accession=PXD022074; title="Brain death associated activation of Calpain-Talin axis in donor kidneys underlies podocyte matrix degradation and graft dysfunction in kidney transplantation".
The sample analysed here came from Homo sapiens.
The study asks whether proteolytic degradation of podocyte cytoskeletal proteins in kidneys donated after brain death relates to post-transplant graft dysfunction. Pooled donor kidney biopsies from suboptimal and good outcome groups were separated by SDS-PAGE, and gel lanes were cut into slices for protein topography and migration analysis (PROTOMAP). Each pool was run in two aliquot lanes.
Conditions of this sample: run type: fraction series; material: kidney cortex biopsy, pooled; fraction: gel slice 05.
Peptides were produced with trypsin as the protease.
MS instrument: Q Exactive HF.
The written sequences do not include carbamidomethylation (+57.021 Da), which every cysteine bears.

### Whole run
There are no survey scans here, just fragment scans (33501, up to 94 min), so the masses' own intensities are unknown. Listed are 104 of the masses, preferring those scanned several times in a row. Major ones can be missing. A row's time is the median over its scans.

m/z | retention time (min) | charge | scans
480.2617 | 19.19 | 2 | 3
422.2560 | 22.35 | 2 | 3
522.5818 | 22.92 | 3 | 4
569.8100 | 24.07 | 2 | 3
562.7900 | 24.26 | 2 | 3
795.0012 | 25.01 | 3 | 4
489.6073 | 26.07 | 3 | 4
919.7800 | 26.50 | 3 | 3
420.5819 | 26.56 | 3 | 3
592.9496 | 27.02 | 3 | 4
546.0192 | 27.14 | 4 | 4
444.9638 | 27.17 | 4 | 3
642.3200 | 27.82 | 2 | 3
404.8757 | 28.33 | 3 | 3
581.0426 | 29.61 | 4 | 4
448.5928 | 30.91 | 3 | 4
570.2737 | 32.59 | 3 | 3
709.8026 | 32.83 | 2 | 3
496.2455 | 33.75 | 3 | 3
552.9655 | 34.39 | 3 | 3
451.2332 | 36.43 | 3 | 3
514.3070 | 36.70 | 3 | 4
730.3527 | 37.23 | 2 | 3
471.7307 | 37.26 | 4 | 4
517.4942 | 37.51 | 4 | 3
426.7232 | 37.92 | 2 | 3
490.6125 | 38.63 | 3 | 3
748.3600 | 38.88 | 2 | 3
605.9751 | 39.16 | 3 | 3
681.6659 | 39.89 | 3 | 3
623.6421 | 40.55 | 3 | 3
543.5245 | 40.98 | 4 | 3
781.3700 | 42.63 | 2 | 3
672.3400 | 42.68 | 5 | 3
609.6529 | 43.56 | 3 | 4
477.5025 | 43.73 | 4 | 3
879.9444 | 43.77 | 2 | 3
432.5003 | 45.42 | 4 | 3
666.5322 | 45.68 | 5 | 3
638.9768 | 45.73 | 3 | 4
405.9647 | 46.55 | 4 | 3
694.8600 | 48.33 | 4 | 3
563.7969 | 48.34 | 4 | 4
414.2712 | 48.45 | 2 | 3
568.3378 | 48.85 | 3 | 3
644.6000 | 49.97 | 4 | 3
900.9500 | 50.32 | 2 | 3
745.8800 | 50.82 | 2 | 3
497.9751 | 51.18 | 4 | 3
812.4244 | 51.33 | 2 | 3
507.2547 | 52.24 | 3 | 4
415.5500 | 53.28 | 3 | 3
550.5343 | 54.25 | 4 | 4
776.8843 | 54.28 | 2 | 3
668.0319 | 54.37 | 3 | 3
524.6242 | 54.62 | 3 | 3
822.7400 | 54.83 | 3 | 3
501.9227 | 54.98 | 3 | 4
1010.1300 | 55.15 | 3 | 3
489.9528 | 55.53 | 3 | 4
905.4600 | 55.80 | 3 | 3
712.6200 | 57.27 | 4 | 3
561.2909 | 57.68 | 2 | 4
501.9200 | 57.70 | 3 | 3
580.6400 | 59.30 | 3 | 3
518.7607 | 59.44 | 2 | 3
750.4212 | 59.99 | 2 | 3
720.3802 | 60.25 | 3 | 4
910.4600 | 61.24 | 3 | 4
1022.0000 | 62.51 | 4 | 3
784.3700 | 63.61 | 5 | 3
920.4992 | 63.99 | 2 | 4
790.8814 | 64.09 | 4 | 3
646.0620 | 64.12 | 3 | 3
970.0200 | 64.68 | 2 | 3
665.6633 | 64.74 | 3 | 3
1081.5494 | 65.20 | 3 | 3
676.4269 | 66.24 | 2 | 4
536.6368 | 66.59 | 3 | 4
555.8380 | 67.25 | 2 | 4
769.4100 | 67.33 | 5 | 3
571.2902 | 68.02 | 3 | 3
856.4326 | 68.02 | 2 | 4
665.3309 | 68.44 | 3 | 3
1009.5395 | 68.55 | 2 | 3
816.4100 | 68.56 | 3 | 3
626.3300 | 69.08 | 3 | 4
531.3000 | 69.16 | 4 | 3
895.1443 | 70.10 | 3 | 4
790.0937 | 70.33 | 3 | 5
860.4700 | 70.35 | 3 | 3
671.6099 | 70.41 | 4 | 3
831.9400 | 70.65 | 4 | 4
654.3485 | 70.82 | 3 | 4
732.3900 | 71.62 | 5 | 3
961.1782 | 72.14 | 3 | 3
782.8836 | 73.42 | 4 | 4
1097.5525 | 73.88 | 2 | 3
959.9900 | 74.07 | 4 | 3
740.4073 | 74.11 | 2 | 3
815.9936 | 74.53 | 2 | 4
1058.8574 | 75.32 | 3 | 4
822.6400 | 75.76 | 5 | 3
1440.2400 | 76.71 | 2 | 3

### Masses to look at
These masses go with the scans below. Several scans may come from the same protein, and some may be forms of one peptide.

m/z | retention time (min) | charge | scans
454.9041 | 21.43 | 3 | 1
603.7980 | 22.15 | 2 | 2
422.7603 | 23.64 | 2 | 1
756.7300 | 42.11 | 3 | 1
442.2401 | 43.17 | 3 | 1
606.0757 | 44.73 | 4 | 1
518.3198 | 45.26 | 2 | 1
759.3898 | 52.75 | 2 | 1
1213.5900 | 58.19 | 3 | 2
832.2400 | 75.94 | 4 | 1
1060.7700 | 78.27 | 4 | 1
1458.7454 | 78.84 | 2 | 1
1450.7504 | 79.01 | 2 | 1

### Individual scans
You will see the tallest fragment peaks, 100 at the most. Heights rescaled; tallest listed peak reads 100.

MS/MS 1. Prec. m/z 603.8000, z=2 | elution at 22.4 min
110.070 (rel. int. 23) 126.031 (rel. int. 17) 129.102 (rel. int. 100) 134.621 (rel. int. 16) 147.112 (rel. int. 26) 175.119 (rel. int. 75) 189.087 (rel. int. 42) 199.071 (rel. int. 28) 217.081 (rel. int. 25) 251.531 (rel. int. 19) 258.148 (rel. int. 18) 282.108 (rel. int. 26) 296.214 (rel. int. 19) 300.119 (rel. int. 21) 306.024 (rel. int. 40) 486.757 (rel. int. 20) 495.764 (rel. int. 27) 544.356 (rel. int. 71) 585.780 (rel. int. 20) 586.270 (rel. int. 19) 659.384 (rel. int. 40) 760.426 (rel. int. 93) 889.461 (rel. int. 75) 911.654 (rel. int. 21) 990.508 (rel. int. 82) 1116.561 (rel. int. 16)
Putative peptide: DTTETDLKQR - confident, 99%
From: von Willebrand factor A domain-containing protein 8 (VWA8, A3KMH1)
Ions assigned: {"175.119": "y1", "189.087": "a2", "199.071": "b2-H2O", "217.081": "b2", "300.119": "b3-H2O", "486.757": "y8-H2O++", "495.764": "y8++", "544.356": "y4", "659.384": "y5", "760.426": "y6", "889.461": "y7", "990.508": "y8"}

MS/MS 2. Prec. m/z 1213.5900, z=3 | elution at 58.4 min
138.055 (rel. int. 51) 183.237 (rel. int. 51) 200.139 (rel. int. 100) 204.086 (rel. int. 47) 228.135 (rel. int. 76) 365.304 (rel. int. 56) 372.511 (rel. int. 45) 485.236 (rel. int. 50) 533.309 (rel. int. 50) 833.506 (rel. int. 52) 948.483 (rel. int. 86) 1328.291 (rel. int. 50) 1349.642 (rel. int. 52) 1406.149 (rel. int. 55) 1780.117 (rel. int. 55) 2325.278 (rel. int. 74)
Putative peptide: NLADATIEINTDDN(+0.98)LEPELKDYKCEVTSGTLR - doubtful, 30%; NLADATIEIN(+0.98)TDDNLEPELKDYKCEVTSGTLR - doubtful, 25%
From: von Willebrand factor A domain-containing protein 8 (VWA8, A3KMH1), if the peptide is right
Ions assigned for the first candidate: {"200.139": "a2", "228.135": "b2", "485.236": "b5", "533.309": "y5", "948.483": "y16++", "1349.642": "y23++", "1406.149": "y24++"}

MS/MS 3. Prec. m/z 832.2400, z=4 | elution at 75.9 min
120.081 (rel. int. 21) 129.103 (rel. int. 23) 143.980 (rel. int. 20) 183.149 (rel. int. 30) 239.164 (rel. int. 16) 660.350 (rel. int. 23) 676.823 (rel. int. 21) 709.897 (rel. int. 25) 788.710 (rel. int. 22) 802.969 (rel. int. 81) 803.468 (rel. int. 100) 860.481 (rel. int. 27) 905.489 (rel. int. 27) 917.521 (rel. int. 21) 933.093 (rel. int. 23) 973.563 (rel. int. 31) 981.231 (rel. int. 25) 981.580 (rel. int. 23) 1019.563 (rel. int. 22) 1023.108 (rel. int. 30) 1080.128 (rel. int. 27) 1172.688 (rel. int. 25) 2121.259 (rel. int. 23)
Putative peptide: SSPLVNAALEGKLVLLDGIHRVNAGTLAVLQR isolated at M+1 - tentative, 55%
From: von Willebrand factor A domain-containing protein 8 (VWA8, A3KMH1), if the peptide is right
Ions assigned: {"802.969": "y15++", "803.468": "y15++ 13C", "860.481": "y16++", "973.563": "y18++"}

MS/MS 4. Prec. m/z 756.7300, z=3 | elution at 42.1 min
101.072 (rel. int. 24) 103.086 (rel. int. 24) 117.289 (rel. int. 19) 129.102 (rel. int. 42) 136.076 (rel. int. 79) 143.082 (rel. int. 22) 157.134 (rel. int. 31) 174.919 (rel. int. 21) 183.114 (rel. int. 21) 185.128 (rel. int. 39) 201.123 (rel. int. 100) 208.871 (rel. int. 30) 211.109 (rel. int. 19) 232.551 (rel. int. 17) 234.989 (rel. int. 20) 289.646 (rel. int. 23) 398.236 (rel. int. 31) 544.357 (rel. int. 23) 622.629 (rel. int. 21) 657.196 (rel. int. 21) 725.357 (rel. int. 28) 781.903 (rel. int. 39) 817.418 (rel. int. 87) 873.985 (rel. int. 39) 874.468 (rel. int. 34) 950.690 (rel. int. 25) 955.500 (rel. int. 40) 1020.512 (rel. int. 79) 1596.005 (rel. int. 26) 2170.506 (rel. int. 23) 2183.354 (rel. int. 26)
Putative peptide: EVEYIALSRDTTETDLKQR isolated at M+1 - fairly confident, 90%
From: von Willebrand factor A domain-containing protein 8 (VWA8, A3KMH1)
Ions assigned: {"101.072": "immonium Q", "136.076": "immonium Y", "157.134": "int. IA-CO", "185.128": "int. IA", "201.123": "a2", "211.109": "b2-H2O", "544.357": "y4", "725.357": "y12++", "781.903": "y13++", "817.418": "y14++", "873.985": "y15++", "955.500": "y16++"}

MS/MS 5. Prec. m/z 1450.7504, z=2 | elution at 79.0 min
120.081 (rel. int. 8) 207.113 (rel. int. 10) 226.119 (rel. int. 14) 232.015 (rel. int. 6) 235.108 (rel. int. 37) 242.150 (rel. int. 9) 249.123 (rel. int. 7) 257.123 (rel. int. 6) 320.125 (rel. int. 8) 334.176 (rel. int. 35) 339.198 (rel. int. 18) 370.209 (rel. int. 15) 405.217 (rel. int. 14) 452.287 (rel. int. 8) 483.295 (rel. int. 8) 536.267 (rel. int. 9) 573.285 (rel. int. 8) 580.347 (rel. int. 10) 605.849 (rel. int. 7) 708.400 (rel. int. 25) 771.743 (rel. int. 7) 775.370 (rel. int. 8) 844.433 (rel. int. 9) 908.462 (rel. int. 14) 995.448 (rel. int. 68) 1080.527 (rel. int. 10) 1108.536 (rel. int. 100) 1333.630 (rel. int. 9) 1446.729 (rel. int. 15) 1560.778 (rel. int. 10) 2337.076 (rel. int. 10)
Putative peptide: SFVAMDTKDIPQILQQIFTSTMLSSV - fairly confident, 90%
From: von Willebrand factor A domain-containing protein 8 (VWA8, A3KMH1)
Ions assigned: {"120.081": "immonium F", "207.113": "a2", "226.119": "int. PQ", "235.108": "b2", "242.150": "int. QI", "249.123": "int. FT", "257.123": "int. QQ", "320.125": "int. STM", "334.176": "b3", "370.209": "int. LQQ", "405.217": "b4", "452.287": "int. IPQI", "483.295": "int. QILQ", "536.267": "y5", "580.347": "int. PQILQ", "708.400": "int. PQILQQ", "844.433": "b15++", "908.462": "b16++", "995.448": "b9", "1108.536": "b10", "1333.630": "b12", "1446.729": "b13"}

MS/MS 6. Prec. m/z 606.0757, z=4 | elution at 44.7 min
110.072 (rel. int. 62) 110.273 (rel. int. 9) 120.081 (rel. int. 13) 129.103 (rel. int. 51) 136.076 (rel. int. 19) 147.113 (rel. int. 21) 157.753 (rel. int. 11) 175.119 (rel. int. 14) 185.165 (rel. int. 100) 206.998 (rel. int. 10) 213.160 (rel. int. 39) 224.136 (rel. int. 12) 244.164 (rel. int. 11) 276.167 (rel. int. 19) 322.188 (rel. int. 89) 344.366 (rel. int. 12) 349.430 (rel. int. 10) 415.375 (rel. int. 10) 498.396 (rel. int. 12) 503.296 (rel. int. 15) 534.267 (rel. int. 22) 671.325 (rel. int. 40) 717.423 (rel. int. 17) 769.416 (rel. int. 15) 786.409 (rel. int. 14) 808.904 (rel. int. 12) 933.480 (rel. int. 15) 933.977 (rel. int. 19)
Putative peptide: IVANSAN(+0.98)VNGRENVVVIHPDFR - tentative, 55%; IVANSANVN(+0.98)GRENVVVIHPDFR - doubtful, 15%; IVAN(+0.98)SANVNGRENVVVIHPDFR - doubtful, 5%; IVANSANVNGREN(+0.98)VVVIHPDFR - doubtful, 5%
From: von Willebrand factor A domain-containing protein 8 (VWA8, A3KMH1)
Ions assigned for the first candidate: {"110.072": "immonium H", "120.081": "immonium F", "175.119": "y1", "185.165": "a2", "213.160": "b2", "322.188": "y2", "534.267": "y4", "769.416": "y13++", "933.480": "y16++", "933.977": "y16++ 13C"}

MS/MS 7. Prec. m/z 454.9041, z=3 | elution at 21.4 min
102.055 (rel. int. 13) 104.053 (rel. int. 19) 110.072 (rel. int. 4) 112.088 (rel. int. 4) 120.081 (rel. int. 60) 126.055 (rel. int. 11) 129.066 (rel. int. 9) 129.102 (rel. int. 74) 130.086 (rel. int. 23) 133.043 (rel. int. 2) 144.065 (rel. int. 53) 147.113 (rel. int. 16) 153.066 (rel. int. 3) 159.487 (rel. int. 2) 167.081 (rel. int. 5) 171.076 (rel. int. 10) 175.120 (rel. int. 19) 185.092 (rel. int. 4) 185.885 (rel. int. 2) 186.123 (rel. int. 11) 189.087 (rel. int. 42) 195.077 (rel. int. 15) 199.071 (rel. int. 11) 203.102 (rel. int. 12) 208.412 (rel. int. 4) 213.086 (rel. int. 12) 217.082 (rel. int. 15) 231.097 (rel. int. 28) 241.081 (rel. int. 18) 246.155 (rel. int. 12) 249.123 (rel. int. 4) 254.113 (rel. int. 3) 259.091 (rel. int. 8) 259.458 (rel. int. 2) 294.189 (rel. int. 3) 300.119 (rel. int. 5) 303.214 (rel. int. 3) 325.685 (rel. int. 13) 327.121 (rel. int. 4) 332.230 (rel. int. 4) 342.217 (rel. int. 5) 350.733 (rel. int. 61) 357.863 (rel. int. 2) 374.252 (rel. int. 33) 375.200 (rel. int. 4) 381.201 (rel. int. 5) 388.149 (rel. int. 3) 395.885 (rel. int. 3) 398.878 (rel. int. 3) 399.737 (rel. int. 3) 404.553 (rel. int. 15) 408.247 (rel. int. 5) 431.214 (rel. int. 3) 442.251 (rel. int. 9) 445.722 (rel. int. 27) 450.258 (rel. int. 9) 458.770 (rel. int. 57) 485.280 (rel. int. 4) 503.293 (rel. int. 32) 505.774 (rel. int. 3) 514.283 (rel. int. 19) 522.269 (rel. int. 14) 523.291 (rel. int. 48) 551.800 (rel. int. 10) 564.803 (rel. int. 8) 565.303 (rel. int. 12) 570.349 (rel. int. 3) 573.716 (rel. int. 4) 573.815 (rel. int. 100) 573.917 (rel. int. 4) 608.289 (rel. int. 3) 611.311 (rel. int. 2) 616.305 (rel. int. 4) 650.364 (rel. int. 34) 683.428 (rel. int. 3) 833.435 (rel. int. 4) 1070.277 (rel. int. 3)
Compared with scan 1, the neutral mass is about 156.11 Da heavier. Recurring here: scan 1's b2 and y1. Moved by the same mass, divided by the ion's charge: scan 1's y8++ to 573.815 (y9++ here).
Putative peptide: DTTETDLKQRR - confident, 99%
From: von Willebrand factor A domain-containing protein 8 (VWA8, A3KMH1)
Ions assigned: {"102.055": "immonium E", "112.088": "immonium R-NH3", "175.120": "y1", "189.087": "a2", "199.071": "b2-H2O", "217.082": "b2", "294.189": "y4++", "300.119": "b3-H2O", "342.217": "y5-NH3++", "350.733": "y5++", "399.737": "y6-NH3++", "408.247": "y6++", "442.251": "y3-NH3", "450.258": "y7-NH3++", "458.770": "y7++", "514.283": "y8-H2O++", "523.291": "y8++", "565.303": "y9-NH3++", "570.349": "y4-NH3", "573.815": "y9++", "683.428": "y5-NH3"}

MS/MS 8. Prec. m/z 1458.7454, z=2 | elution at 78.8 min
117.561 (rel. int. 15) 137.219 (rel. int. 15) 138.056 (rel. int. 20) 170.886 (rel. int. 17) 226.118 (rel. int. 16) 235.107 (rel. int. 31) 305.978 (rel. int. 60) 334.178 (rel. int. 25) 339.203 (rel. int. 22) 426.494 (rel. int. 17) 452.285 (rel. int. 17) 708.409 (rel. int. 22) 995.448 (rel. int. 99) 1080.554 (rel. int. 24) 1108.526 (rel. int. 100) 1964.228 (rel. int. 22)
Relative to scan 5, the neutral mass is about 15.99 Da heavier. Shared peaks include scan 5's b2, b3, b9 and b10.
Putative peptide: SFVAMDTKDIPQILQQIFTSTM(+15.99)LSSV - tentative, 60%
From: von Willebrand factor A domain-containing protein 8 (VWA8, A3KMH1), if the peptide is right
Ions assigned: {"226.118": "int. PQ", "235.107": "b2", "334.178": "b3", "339.203": "int. IPQ", "452.285": "int. IPQI", "708.409": "int. PQILQQ", "995.448": "b9", "1080.554": "b19-NH3++", "1108.526": "b10"}

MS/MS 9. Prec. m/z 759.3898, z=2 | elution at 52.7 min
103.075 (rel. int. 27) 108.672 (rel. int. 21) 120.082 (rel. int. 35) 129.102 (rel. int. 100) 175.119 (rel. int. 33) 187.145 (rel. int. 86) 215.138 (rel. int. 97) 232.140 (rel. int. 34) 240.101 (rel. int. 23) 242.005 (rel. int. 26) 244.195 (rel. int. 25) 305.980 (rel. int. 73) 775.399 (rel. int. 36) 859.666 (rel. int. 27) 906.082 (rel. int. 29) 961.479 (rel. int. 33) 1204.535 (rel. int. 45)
Putative peptide: TLVENGEMILADGR - leaning, 75%
From: von Willebrand factor A domain-containing protein 8 (VWA8, A3KMH1), if the peptide is right
Ions assigned: {"175.119": "y1", "187.145": "a2", "215.138": "b2", "232.140": "y2", "775.399": "y7", "961.479": "y9"}

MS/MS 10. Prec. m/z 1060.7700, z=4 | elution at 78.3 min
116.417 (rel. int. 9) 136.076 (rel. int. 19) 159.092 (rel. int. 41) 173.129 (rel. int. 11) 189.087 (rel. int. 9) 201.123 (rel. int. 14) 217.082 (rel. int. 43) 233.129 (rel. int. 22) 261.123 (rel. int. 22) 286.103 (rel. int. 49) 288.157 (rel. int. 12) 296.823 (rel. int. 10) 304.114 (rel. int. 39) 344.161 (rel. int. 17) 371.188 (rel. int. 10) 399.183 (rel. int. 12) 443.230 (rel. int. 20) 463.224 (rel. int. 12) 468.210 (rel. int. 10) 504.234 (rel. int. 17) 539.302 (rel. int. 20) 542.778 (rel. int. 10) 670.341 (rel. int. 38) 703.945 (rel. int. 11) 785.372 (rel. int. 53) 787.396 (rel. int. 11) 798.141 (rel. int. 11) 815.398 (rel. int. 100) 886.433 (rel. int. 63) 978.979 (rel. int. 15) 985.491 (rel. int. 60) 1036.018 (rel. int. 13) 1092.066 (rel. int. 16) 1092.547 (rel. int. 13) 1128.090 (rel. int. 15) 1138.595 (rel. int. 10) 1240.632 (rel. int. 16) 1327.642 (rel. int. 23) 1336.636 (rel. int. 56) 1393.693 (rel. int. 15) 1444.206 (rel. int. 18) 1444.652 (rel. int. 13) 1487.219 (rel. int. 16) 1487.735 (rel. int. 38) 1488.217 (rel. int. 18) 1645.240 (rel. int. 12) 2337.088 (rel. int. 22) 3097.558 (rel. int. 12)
Putative peptide: SESLSPYTTWLSTISDTDALLAEWDKSGVVTVDMGGHIR isolated at M+2 - fairly confident, 90%
From: von Willebrand factor A domain-containing protein 8 (VWA8, A3KMH1)
Ions assigned: {"136.076": "immonium Y", "159.092": "immonium W", "173.129": "int. SL-CO", "189.087": "a2", "201.123": "int. SL", "217.082": "b2", "233.129": "y4-NH3++", "261.123": "int. PY", "286.103": "b3-H2O", "288.157": "int. SLS", "304.114": "b3", "399.183": "b4-H2O", "443.230": "y13+++", "504.234": "b5", "539.302": "y5", "542.778": "y10++", "670.341": "y6", "785.372": "y7", "978.979": "y18++", "985.491": "y9", "1092.066": "y20++", "1240.632": "y12", "1327.642": "y25-H2O++", "1336.636": "y25++", "1487.219": "y28++"}

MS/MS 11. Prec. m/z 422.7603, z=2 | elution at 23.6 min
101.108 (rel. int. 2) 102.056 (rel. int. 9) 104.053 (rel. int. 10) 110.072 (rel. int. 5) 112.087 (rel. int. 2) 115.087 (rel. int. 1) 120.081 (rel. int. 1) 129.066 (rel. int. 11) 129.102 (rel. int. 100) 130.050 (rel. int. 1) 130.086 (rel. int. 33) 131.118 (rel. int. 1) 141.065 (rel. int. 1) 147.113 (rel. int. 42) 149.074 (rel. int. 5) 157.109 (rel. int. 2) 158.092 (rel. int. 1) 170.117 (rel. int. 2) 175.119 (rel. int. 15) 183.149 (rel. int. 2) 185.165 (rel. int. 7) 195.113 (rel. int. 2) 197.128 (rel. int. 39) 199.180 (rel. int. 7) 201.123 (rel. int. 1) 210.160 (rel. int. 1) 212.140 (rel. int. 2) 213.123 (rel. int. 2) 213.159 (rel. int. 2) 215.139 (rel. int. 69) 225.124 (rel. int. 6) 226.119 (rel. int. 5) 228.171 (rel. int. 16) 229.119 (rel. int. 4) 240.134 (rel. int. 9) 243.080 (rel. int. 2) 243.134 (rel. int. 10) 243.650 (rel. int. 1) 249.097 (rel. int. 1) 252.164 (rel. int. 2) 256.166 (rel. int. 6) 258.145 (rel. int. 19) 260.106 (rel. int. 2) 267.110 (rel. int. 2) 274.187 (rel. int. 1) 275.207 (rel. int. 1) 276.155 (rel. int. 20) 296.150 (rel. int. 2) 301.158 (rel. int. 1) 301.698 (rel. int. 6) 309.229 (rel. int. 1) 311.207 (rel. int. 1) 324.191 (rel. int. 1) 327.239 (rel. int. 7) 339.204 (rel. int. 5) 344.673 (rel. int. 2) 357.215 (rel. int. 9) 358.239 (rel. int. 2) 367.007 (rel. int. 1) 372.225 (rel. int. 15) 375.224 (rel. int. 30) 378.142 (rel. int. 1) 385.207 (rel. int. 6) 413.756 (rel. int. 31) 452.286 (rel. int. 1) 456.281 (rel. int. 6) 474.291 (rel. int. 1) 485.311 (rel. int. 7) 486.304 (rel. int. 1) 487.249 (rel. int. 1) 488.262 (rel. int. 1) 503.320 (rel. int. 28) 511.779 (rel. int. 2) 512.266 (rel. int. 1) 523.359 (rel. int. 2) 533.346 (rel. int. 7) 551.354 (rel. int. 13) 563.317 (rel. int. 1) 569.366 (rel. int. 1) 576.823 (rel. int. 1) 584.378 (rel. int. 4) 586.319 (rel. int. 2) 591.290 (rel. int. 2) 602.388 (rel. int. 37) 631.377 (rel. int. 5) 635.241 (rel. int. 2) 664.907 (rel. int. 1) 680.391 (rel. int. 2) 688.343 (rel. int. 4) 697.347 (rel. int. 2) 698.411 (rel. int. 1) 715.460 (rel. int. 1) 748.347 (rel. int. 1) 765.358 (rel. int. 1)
Putative peptide: EIVKVEK - confident, 99%
From: von Willebrand factor A domain-containing protein 8 (VWA8, A3KMH1)
Ions assigned: {"101.108": "immonium K", "102.056": "a1", "129.102": "y1-H2O", "130.086": "y1-NH3", "147.113": "y1", "185.165": "int. IV-CO", "201.123": "int. VE-CO", "213.159": "int. IV", "215.139": "a2", "225.124": "b2-H2O", "228.171": "int. VK", "229.119": "int. VE", "243.134": "b2", "243.650": "y4-NH3++", "252.164": "y4++", "258.145": "y2-H2O", "276.155": "y2", "301.698": "y5++", "324.191": "b3-H2O", "327.239": "int. VKV", "357.215": "y3-H2O", "358.239": "y6++", "375.224": "y3", "413.756": "p-H2O++", "452.286": "b4-H2O", "456.281": "int. VKVE", "485.311": "y4-H2O", "503.320": "y4", "551.354": "b5-H2O", "569.366": "b5", "584.378": "y5-H2O", "602.388": "y5", "680.391": "b6-H2O", "698.411": "b6"}

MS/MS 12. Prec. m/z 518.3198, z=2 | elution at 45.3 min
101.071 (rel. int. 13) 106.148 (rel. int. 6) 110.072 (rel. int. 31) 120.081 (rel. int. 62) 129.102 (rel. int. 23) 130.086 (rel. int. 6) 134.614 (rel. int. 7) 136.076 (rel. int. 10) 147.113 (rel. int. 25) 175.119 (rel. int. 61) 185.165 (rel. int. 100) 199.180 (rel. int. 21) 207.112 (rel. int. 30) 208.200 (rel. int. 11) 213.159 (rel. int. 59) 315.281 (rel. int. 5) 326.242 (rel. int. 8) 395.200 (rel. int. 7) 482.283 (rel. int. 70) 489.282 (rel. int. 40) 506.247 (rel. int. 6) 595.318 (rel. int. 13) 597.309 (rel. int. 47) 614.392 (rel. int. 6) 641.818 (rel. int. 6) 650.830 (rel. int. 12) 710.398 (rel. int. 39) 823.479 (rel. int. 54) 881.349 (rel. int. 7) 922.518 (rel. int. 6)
Putative peptide: LVLLDGIHR - confident, 99%
From: von Willebrand factor A domain-containing protein 8 (VWA8, A3KMH1)
Ions assigned: {"110.072": "immonium H", "175.119": "y1", "185.165": "a2", "213.159": "b2", "326.242": "b3", "482.283": "y4", "597.309": "y5", "710.398": "y6", "823.479": "y7"}

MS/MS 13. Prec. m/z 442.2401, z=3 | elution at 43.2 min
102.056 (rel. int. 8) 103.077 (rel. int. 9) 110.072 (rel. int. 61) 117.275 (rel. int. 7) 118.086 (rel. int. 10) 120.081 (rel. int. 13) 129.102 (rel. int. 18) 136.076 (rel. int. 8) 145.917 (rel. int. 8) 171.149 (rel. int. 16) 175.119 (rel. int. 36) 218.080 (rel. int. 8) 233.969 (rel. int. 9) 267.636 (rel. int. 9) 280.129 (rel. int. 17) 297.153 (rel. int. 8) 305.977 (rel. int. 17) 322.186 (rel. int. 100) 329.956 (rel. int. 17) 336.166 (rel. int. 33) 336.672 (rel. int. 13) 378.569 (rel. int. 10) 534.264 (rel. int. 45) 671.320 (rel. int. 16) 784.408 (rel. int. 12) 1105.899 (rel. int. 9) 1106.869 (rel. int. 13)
Putative peptide: ENVVVIHPDFR - confident, 99%
From: von Willebrand factor A domain-containing protein 8 (VWA8, A3KMH1)
Ions assigned: {"102.056": "a1", "110.072": "immonium H", "120.081": "immonium F", "175.119": "y1", "267.636": "y4++", "322.186": "y2", "336.166": "y5++", "534.264": "y4", "671.320": "y5", "784.408": "y6"}

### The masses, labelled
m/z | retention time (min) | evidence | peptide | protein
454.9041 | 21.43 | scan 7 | DTTETDLKQRR | VWA8
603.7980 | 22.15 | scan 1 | DTTETDLKQR | VWA8
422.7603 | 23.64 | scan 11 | EIVKVEK | VWA8
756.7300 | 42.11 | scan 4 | EVEYIALSRDTTETDLKQR isolated at M+1 | VWA8
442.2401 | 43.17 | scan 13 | ENVVVIHPDFR | VWA8
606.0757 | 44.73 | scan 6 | IVANSAN(+0.98)VNGRENVVVIHPDFR (uncertain) | VWA8
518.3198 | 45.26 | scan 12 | LVLLDGIHR | VWA8
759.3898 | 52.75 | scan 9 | TLVENGEMILADGR (uncertain) | VWA8, if the peptide is right
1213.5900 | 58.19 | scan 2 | NLADATIEINTDDN(+0.98)LEPELKDYKCEVTSGTLR (only a guess) | VWA8, if the peptide is right
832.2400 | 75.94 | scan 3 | SSPLVNAALEGKLVLLDGIHRVNAGTLAVLQR isolated at M+1 (uncertain) | VWA8, if the peptide is right
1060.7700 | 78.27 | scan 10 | SESLSPYTTWLSTISDTDALLAEWDKSGVVTVDMGGHIR isolated at M+2 | VWA8
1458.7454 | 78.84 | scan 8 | SFVAMDTKDIPQILQQIFTSTM(+15.99)LSSV (uncertain) | VWA8, if the peptide is right
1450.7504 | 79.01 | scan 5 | SFVAMDTKDIPQILQQIFTSTMLSSV | VWA8

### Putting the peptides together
- Scans 1, 4, 5, 6, 7, 10, 11, 12 and 13: 9 peptides of von Willebrand factor A domain-containing protein 8 (VWA8, A3KMH1). These scans cover residues 130-149, 375-381, 510-518, 877-898, 1471-1509 and 1880-1905 of its 1905 residues. Scans 2, 3, 8 and 9 may belong here too.